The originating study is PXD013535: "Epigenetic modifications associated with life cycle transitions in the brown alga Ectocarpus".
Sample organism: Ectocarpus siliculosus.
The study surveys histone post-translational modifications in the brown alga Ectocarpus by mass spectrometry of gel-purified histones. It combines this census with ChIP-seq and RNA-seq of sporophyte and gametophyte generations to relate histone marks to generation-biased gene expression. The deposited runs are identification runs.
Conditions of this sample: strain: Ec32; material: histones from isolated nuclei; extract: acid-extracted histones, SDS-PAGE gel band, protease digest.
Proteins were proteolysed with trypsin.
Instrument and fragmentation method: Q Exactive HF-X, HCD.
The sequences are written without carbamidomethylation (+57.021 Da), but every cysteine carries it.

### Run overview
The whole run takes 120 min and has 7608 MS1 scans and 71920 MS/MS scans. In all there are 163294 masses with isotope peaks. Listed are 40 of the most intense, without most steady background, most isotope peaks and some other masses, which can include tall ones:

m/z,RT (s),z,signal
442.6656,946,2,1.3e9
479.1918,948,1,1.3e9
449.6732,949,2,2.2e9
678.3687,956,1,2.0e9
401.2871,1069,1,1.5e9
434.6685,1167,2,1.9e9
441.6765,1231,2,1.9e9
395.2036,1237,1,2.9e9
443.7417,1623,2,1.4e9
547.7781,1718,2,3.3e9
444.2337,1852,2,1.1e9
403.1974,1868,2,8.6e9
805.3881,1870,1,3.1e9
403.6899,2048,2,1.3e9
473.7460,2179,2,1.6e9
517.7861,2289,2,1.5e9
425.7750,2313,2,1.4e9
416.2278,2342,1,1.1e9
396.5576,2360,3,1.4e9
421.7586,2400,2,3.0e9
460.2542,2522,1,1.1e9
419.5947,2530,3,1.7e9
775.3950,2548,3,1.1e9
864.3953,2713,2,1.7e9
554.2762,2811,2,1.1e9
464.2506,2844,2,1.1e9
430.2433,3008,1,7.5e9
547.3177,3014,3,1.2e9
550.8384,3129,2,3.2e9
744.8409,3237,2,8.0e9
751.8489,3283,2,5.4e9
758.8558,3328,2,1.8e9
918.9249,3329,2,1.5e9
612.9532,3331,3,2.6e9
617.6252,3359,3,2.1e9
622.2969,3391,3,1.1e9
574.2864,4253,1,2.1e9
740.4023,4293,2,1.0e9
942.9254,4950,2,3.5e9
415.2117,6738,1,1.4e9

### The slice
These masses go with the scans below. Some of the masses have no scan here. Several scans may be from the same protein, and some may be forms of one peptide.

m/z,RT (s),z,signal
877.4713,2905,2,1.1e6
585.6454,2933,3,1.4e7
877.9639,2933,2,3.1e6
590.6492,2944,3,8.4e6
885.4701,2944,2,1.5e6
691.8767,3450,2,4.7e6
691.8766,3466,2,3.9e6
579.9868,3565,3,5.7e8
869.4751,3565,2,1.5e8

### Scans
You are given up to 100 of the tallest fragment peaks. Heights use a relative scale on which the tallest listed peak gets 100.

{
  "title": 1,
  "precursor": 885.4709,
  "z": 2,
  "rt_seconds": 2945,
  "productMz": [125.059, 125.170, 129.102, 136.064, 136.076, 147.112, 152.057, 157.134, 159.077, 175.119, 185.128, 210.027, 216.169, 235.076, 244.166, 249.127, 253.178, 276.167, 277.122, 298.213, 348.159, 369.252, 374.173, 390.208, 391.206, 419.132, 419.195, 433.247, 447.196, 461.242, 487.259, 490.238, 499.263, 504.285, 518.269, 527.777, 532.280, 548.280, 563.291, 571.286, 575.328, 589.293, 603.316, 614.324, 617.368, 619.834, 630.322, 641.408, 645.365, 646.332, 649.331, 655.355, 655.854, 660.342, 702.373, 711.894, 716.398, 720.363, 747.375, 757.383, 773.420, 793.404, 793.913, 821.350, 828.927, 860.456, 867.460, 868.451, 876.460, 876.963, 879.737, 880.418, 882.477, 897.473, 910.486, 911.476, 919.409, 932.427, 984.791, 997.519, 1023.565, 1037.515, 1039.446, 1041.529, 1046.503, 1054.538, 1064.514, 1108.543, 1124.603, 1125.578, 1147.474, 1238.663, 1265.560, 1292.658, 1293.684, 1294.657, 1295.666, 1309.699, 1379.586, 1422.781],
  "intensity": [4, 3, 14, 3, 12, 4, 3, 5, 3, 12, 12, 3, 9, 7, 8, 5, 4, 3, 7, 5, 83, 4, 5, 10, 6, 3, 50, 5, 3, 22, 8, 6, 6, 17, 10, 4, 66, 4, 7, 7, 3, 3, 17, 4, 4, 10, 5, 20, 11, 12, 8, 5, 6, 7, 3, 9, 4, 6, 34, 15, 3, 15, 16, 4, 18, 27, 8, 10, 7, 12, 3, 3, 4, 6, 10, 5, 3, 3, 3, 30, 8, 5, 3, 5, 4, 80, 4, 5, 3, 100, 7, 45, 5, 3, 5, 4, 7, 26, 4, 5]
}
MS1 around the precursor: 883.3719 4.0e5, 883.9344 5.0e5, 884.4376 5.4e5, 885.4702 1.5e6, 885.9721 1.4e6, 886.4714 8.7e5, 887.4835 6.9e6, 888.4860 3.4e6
Fragment annotation:
1125.578 → y10
348.159 → b3
1054.538 → y9
532.280 → b5
419.195 → internal-AM(diox)LA
1238.663 → y11
747.375 → y6
997.519 → y8
860.456 → y7
1309.699 → y12
461.242 → b4
828.927 → y15(2+)
504.285 → a5
793.404 → y14(2+)
175.119 → y1
646.332 → y5
185.128 → b2
876.963 → precursor-NH3(2+)
645.365 → b6
910.486 → b9
619.834 → y11(2+)
390.208 → y3
518.269 → y4
711.894 → y13(2+)
1023.565 → b10
876.460 → precursor-H2O(2+)
563.291 → y10(2+)
277.122 → internal-M(diox)L
235.076 → internal-AM(diox)
499.263 → y8(2+)
655.854 → y12(2+) M+1
157.134 → a2
655.355 → y12(2+)
1108.543 → y10-NH3
433.247 → a4
1422.781 → y13
298.213 → internal-LAI
249.127 → internal-M(diox)L-CO
1037.515 → y9-NH3
527.777 → y9(2+)
617.368 → a6
716.398 → b7
369.252 → internal-LAIA
276.167 → y2
773.420 → b8
1124.603 → b11
Peptide call: IAM(diox)LAIAGHLTQQNTR
Probability correct: 0.90
Also possible: none close
From: Light harvesting complex protein (LHCP48, D8LNK6)

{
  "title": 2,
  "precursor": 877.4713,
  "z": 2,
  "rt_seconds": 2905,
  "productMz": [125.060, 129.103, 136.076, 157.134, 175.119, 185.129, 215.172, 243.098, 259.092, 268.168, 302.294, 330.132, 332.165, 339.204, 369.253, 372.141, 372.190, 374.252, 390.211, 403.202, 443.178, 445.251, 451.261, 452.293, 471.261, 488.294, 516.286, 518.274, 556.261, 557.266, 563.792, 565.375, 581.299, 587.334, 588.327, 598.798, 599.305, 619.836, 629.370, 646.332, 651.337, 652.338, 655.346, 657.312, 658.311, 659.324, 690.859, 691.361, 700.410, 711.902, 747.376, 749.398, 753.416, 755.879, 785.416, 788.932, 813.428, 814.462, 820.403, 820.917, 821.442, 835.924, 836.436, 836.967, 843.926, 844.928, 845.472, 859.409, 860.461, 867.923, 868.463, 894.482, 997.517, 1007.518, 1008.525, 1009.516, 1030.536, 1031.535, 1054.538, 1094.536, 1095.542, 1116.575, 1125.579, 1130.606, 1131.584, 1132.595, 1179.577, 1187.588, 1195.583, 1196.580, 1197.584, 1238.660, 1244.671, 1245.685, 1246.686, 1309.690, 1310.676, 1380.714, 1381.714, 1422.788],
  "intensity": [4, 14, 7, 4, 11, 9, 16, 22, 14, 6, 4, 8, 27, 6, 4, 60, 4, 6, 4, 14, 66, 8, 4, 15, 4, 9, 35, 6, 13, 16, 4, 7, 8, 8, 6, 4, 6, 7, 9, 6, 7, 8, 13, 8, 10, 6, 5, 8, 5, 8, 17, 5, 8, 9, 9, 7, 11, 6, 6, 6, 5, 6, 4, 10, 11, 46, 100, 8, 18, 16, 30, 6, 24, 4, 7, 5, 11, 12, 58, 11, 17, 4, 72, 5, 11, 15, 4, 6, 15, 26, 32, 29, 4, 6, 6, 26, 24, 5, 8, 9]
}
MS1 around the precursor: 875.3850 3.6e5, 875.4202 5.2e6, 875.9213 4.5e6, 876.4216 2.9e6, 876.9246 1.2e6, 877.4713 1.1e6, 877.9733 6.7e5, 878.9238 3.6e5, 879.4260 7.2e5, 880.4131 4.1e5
Compared with scan 1, this peptide measures about 16.00 Da lighter. The peaks in common include that scan's y9, y10, y11, y11(2+), y12, y12(2+), y13 and y13(2+). Shifted by that mass: that scan's b3 to 332.165, b4 to 445.251, b5 to 516.286, b6 to 629.370, b7 to 700.410.
Fragment annotation:
845.472 → precursor-CH4SO(2+)
1125.579 → y10
1054.538 → y9
516.286 → b5
868.463 → precursor-H2O(2+)
1238.660 → y11
332.165 → b3
1309.690 → y12
997.517 → y8
860.461 → y7
747.376 → y6
403.202 → internal-AM(ox)LA
655.346 → y12(2+)
175.119 → y1
185.129 → b2
488.294 → a5
785.416 → y14(2+)
1422.788 → y13
629.370 → b6
711.902 → y13(2+)
753.416 → y14-CH4SO(2+)
445.251 → b4
565.375 → b6-CH4SO
619.836 → y11(2+)
646.332 → y5
518.274 → y4
268.168 → b3-CH4SO
894.482 → b9
700.410 → b7
471.261 → internal-LTQQ
390.211 → y3
157.134 → a2
369.253 → internal-LAIA
Peptide call: IAM(ox)LAIAGHLTQQNTR
Probability correct: 0.99
Also possible: none close
From: Light harvesting complex protein (LHCP48, D8LNK6)

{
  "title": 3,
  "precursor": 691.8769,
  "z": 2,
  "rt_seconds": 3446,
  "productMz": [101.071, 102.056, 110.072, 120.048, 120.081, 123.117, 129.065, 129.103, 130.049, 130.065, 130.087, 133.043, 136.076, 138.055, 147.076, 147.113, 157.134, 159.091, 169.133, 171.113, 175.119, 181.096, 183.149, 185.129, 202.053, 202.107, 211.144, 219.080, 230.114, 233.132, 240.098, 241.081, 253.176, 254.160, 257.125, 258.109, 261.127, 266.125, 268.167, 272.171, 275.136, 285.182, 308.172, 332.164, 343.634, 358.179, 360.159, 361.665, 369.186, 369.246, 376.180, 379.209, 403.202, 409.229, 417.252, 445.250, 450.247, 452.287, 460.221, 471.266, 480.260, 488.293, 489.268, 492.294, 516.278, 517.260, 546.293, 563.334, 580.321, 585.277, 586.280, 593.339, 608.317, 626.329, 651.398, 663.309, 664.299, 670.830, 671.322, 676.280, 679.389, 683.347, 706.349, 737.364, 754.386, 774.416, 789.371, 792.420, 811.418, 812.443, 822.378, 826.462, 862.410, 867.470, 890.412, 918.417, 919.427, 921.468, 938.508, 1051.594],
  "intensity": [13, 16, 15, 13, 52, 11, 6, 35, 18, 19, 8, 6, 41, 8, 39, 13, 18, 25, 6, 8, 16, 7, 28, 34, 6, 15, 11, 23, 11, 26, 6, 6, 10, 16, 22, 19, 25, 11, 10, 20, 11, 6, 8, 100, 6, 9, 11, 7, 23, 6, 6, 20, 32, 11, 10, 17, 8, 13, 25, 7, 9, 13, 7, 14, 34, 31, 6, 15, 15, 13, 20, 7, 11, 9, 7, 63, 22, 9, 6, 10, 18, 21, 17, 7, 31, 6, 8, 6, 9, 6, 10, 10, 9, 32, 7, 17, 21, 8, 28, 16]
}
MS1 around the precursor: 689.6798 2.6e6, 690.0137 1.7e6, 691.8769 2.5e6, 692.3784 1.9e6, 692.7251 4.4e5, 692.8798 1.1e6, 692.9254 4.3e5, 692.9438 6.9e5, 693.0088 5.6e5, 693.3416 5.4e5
Compared with scan 2, this peptide measures about 371.19 Da lighter. The peaks in common include scan 2's b2, b3 and b4. Moved by the same mass: that scan's y5 to 275.136 (y2 here), y6 to 376.180 (y3 here), y7 to 489.268 (y4 here), y8 to 626.329 (y5 here), y9 to 683.347 (y6 here).
Fragment annotation:
332.164 → b3
147.076 → y1
185.129 → b2
403.202 → internal-AM(ox)LA
867.470 → y8
754.386 → y7
938.508 → y9
369.186 → y7-NH3(2+)
257.125 → y2-H2O
683.347 → y6
379.209 → internal-IAGH
258.109 → y2-NH3
130.049 → y1-NH3
157.134 → a2
445.250 → b4
1051.594 → y10
110.072 → Imm-H
101.071 → Imm-Q
452.287 → b5-CH4SO
266.125 → internal-AGH
275.136 → y2
608.317 → y5-H2O
268.167 → b3-CH4SO
417.252 → a4
626.329 → y5
480.260 → internal-HLTQ
308.172 → internal-GHL
737.364 → y7-NH3
489.268 → y4
376.180 → y3
129.065 → y1-H2O
Peptide call: IAM(ox)LAIAGHLTQQ
Probability correct: 0.99
Also possible: none close
From: Light harvesting complex protein (LHCP48, D8LNK6)

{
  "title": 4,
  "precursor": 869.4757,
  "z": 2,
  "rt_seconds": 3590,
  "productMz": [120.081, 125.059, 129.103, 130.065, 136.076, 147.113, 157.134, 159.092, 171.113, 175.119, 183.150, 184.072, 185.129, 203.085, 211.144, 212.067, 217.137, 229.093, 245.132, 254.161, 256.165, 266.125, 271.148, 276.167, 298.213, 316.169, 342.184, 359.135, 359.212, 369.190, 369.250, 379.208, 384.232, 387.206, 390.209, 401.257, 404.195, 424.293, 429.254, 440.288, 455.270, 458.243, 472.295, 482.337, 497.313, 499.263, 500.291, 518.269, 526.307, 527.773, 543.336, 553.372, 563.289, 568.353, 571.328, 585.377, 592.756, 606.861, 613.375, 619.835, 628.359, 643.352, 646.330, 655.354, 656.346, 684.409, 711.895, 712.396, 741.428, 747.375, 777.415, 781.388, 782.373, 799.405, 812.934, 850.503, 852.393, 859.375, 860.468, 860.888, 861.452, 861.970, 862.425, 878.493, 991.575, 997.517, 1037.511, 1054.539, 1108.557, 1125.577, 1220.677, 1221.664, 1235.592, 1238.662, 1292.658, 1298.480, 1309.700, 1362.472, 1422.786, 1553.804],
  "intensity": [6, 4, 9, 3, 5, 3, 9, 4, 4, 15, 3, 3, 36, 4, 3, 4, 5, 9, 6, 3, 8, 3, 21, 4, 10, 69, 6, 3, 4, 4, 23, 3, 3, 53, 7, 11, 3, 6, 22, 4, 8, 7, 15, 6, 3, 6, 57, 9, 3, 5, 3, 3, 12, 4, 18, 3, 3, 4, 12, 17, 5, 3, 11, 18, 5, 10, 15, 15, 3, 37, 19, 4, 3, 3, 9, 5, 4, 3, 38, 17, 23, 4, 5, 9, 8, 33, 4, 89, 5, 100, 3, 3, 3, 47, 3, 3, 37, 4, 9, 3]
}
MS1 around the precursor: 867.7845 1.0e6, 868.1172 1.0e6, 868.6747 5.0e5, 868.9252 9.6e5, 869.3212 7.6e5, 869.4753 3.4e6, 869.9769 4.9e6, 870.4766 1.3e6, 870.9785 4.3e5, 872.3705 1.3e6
Compared with scan 2, the neutral mass is about 15.99 Da lighter. Recurring here: that scan's y9, y10, y11, y11(2+), y12, y12(2+), y13 and y13(2+). Moved by the same mass: scan 2's b3 to 316.169, b4 to 429.254, b5 to 500.291, b6 to 613.375, b7 to 684.409.
Fragment annotation:
1125.577 → y10
1054.539 → y9
316.169 → b3
500.291 → b5
387.206 → internal-AMLA
1238.662 → y11
860.468 → y7
747.375 → y6
1309.700 → y12
185.129 → b2
997.517 → y8
369.250 → internal-LAIA
429.254 → b4
777.415 → y14(2+)
655.354 → y12(2+)
619.835 → y11(2+)
472.295 → a5
712.396 → y13(2+) M+1
711.895 → y13(2+)
175.119 → y1
563.289 → y10(2+)
613.375 → b6
401.257 → a4
646.330 → y5
298.213 → internal-LAI
684.409 → b7
878.493 → b9
1422.786 → y13
812.934 → y15(2+)
518.269 → y4
157.134 → a2
991.575 → b10
256.165 → internal-AIA
390.209 → y3
499.263 → y8(2+)
245.132 → internal-ML
850.503 → a9
217.137 → internal-ML-CO
527.773 → y9(2+)
1108.557 → y10-NH3
276.167 → y2
203.085 → internal-AM
1037.511 → y9-NH3
585.377 → a6
1220.677 → b12
266.125 → internal-AGH
741.428 → b8
379.208 → internal-IAGH
Peptide call: IAMLAIAGHLTQQNTR
Probability correct: 0.99
Also possible: none close
From: Light harvesting complex protein (LHCP48, D8LNK6)

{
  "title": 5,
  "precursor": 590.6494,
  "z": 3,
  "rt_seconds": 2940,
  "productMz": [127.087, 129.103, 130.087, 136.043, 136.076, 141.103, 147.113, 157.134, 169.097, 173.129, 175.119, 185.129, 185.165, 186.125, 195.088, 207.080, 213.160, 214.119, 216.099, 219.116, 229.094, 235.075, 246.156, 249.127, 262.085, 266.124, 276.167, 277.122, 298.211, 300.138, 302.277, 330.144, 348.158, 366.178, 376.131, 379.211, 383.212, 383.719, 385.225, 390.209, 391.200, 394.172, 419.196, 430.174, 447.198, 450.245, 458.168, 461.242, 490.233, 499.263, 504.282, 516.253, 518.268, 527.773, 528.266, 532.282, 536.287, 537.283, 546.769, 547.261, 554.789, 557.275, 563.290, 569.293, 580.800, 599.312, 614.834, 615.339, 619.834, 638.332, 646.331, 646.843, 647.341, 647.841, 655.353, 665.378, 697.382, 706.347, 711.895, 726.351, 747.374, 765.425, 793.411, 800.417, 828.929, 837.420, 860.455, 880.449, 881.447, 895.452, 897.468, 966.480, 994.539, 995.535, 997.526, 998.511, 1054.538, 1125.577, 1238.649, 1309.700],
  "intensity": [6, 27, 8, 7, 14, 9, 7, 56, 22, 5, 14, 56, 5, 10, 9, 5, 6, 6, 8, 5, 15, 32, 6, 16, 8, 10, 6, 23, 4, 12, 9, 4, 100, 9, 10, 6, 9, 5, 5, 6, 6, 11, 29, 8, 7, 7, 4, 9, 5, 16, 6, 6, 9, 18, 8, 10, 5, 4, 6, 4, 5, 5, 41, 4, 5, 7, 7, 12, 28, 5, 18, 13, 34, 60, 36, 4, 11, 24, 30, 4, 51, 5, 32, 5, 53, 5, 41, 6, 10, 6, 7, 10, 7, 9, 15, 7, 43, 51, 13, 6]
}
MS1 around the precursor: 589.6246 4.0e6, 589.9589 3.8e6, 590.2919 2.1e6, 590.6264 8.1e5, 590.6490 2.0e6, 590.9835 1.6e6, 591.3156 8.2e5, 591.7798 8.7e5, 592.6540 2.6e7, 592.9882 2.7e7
The same neutral mass as scan 1, at another charge and at about the same time. The peaks in common include that scan's y10(2+), y11, y11(2+), y12, y12(2+), y13(2+), y14(2+) and y15(2+).
Fragment annotation:
348.158 → b3
185.129 → b2
157.134 → a2
828.929 → y15(2+)
1125.577 → y10
747.374 → y6
1054.538 → y9
860.455 → y7
563.290 → y10(2+)
655.353 → y12(2+)
793.411 → y14(2+)
235.075 → internal-AM(diox)
711.895 → y13(2+)
419.196 → internal-AM(diox)LA
619.834 → y11(2+)
277.122 → internal-M(diox)L
527.773 → y9(2+)
646.331 → y5
249.127 → internal-M(diox)L-CO
499.263 → y8(2+)
997.526 → y8
175.119 → y1
646.843 → y12-NH3(2+)
1238.649 → y11
266.124 → internal-AGH
532.282 → b5
518.268 → y4
461.242 → b4
195.088 → internal-GH
216.099 → internal-NT
504.282 → a5
390.209 → y3
379.211 → internal-IAGH
1309.700 → y12
276.167 → y2
207.080 → internal-AM(diox)-CO
298.211 → internal-LAI
330.144 → b3-H2O
Peptide call: IAM(diox)LAIAGHLTQQNTR
Probability correct: 0.90
Also possible: none close
From: Light harvesting complex protein (LHCP48, D8LNK6)

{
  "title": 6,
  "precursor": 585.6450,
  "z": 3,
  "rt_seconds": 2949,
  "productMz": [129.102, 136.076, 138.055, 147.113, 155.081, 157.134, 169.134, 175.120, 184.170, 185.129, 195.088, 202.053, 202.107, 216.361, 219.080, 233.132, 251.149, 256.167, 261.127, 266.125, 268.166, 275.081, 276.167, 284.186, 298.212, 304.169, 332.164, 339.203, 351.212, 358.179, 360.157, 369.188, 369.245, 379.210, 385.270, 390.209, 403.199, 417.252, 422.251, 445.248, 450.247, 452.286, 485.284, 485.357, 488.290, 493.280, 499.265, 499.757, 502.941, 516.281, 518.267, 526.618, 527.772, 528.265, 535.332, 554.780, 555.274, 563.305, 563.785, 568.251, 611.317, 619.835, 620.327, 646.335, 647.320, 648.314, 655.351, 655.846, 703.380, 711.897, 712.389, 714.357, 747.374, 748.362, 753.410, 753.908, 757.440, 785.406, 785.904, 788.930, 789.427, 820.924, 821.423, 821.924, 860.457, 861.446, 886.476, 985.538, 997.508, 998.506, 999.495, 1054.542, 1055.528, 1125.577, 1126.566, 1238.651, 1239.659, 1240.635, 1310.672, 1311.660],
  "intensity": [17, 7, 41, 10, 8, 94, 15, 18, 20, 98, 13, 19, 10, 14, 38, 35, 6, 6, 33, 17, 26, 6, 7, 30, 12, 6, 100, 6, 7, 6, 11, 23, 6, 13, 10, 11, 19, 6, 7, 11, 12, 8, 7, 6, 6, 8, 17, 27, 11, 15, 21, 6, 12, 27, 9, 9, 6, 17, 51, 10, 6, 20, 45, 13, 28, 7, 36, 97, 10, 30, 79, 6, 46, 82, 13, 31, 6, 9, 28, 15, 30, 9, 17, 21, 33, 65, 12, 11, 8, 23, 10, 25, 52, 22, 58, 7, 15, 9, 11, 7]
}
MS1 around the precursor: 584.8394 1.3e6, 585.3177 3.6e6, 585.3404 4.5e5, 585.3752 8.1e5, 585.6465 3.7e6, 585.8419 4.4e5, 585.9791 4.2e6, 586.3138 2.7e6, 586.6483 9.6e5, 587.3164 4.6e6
Against scan 2, this peptide measures about 0.99 Da heavier. Shared peaks include scan 2's b2, b3, b4, b5, y1, y3 and y4. Moved by the same mass: scan 2's y5 to 647.320, y6 to 748.362, y7 to 861.446, y8 to 998.506, y9 to 1055.528.
Fragment annotation:
332.164 → b3
185.129 → b2
655.846 → y12(2+)
157.134 → a2
748.362 → y6
712.389 → y13(2+)
861.446 → y7
1126.566 → y10
1055.528 → y9
563.785 → y10(2+)
620.327 → y11(2+)
219.080 → internal-AM(ox)
233.132 → internal-M(ox)L-CO
261.127 → internal-M(ox)L
753.908 → y14-CH4SO(2+)
789.427 → y15-CH4SO(2+)
785.904 → y14(2+)
647.320 → y5
499.757 → y8(2+)
528.265 → y9(2+)
268.166 → b3-CH4SO
998.506 → y8
821.924 → y15(2+) M+1
518.267 → y4
403.199 → internal-AM(ox)LA
175.120 → y1
821.423 → y15(2+)
266.125 → internal-AGH
516.281 → b5
1239.659 → y11
195.088 → internal-GH
379.210 → internal-IAGH
298.212 → internal-LAI
390.209 → y3
1310.672 → y12
445.248 → b4
703.380 → y13-H2O(2+)
554.780 → y10-H2O(2+)
452.286 → b5-CH4SO
276.167 → y2
256.167 → internal-AIA
611.317 → y11-H2O(2+)
251.149 → internal-HL
757.440 → b8
304.169 → a3
417.252 → a4
555.274 → y10-NH3(2+)
488.290 → a5
Peptide call: IAM(ox)LAIAGHLTQ(deam)QNTR
Probability correct: 0.90
Also possible: none close
From: Light harvesting complex protein (LHCP48, D8LNK6)

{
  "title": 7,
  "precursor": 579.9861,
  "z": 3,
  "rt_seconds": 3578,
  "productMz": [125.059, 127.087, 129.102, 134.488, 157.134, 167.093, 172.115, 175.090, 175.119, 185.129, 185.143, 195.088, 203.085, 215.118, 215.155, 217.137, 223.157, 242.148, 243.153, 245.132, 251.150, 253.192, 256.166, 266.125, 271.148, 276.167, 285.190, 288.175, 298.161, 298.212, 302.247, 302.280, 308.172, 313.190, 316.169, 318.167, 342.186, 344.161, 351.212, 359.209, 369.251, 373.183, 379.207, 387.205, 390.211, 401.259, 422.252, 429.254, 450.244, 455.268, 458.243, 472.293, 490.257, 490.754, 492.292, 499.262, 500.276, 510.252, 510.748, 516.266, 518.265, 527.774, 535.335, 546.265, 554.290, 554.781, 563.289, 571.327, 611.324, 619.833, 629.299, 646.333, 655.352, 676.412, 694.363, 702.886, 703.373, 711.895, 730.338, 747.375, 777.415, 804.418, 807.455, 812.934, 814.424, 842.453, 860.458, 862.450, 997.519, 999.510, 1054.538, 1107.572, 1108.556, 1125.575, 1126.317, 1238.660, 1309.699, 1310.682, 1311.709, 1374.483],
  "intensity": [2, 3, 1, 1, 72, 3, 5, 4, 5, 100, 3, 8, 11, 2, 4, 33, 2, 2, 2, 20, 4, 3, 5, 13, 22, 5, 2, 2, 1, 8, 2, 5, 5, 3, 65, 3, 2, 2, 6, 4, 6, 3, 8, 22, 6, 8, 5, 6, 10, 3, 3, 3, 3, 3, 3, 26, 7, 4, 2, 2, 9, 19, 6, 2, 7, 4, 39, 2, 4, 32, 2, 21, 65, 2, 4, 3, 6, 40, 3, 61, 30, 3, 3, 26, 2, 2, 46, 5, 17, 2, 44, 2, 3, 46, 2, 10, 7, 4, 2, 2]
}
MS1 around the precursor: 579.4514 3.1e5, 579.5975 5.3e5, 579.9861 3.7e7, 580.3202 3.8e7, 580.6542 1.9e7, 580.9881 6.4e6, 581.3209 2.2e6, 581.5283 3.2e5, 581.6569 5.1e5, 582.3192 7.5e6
Same neutral mass as scan 4, in a different charge state and at about the same time. Shared peaks include scan 4's y10(2+), y11, y11(2+), y12, y12(2+), y13(2+), y14(2+) and y15(2+).
Fragment annotation:
185.129 → b2
157.134 → a2
655.352 → y12(2+)
316.169 → b3
747.375 → y6
860.458 → y7
1125.575 → y10
1054.538 → y9
711.895 → y13(2+)
563.289 → y10(2+)
217.137 → internal-ML-CO
619.833 → y11(2+)
777.415 → y14(2+)
812.934 → y15(2+)
499.262 → y8(2+)
387.205 → internal-AMLA
646.333 → y5
245.132 → internal-ML
527.774 → y9(2+)
997.519 → y8
266.125 → internal-AGH
203.085 → internal-AM
1238.660 → y11
518.265 → y4
298.212 → internal-LAI
379.207 → internal-IAGH
195.088 → internal-GH
401.259 → a4
1309.699 → y12
554.290 → y10-H2O(2+)
429.254 → b4
390.211 → y3
369.251 → internal-LAIA
256.166 → internal-AIA
175.119 → y1
308.172 → internal-GHL
276.167 → y2
175.090 → internal-AM-CO
554.781 → y10-NH3(2+)
251.150 → internal-HL
611.324 → y11-NH3(2+)
702.886 → y13-H2O(2+)
490.754 → y8-NH3(2+)
804.418 → y15-NH3(2+)
167.093 → internal-GH-CO
313.190 → internal-AIAG
490.257 → y8-H2O(2+)
1108.556 → y10-NH3
373.183 → y3-NH3
842.453 → y7-H2O
288.175 → a3
629.299 → y5-NH3
1107.572 → y10-H2O
223.157 → internal-HL-CO
242.148 → internal-IAG
298.161 → b3-H2O
Peptide call: IAMLAIAGHLTQQNTR
Probability correct: 0.99
Also possible: none close
From: Light harvesting complex protein (LHCP48, D8LNK6)

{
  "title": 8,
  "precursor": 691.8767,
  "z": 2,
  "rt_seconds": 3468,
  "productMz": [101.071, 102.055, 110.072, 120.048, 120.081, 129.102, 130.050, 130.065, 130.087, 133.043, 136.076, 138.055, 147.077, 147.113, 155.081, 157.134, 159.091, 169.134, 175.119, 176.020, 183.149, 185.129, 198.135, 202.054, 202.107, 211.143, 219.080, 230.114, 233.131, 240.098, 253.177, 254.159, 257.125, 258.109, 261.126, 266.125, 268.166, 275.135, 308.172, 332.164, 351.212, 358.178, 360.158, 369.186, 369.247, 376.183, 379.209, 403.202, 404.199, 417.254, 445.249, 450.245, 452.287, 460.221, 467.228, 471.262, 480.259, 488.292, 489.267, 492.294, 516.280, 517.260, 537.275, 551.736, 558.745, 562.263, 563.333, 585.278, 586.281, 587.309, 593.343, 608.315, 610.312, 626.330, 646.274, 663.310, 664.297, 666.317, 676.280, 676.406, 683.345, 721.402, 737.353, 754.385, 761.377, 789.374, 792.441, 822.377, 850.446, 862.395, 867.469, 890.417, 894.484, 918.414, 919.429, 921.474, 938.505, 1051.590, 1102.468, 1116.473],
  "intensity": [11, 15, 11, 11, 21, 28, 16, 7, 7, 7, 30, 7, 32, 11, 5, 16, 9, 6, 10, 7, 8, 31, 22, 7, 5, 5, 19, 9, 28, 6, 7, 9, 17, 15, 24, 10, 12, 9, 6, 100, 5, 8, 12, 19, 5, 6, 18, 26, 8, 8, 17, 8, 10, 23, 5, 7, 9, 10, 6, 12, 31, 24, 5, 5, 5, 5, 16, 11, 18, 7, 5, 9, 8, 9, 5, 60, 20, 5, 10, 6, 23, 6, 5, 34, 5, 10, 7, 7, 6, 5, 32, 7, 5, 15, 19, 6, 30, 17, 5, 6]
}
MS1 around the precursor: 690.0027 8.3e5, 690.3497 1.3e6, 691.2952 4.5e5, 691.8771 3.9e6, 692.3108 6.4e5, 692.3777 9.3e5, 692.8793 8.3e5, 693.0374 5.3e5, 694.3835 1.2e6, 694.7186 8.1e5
Same precursor as scan 3 and at about the same time. Recurring here: scan 3's y3, y4, y5, y6, y7, y8, y9 and y10.
Fragment annotation:
332.164 → b3
754.385 → y7
867.469 → y8
147.077 → y1
185.129 → b2
938.505 → y9
403.202 → internal-AM(ox)LA
683.345 → y6
369.186 → y7-NH3(2+)
379.209 → internal-IAGH
1051.590 → y10
257.125 → y2-H2O
445.249 → b4
157.134 → a2
130.050 → y1-NH3
258.109 → y2-NH3
268.166 → b3-CH4SO
101.071 → Imm-Q
110.072 → Imm-H
452.287 → b5-CH4SO
266.125 → internal-AGH
275.135 → y2
626.330 → y5
480.259 → internal-HLTQ
608.315 → y5-H2O
417.254 → a4
471.262 → y4-H2O
921.474 → y9-NH3
308.172 → internal-GHL
376.183 → y3
850.446 → y8-NH3
489.267 → y4
369.247 → internal-LAIA
894.484 → b9
666.317 → y6-NH3
737.353 → y7-NH3
Peptide call: IAM(ox)LAIAGHLTQQ
Probability correct: 0.99
Also possible: none close
From: Light harvesting complex protein (LHCP48, D8LNK6)

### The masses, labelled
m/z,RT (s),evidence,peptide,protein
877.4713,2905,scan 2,IAM(ox)LAIAGHLTQQNTR,LHCP48
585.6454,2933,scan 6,IAM(ox)LAIAGHLTQ(deam)QNTR,LHCP48
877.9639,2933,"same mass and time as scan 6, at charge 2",IAM(ox)LAIAGHLTQ(deam)QNTR,LHCP48
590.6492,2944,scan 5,IAM(diox)LAIAGHLTQQNTR,LHCP48
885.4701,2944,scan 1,IAM(diox)LAIAGHLTQQNTR,LHCP48
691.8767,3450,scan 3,IAM(ox)LAIAGHLTQQ,LHCP48
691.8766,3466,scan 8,IAM(ox)LAIAGHLTQQ,LHCP48
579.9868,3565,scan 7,IAMLAIAGHLTQQNTR,LHCP48
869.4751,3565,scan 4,IAMLAIAGHLTQQNTR,LHCP48

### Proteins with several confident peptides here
- Scans 1, 2, 3, 4, 5, 6, 7 and 8: 2 peptides of Light harvesting complex protein (LHCP48, D8LNK6). These scans cover residues 82-97 of its 377 residues.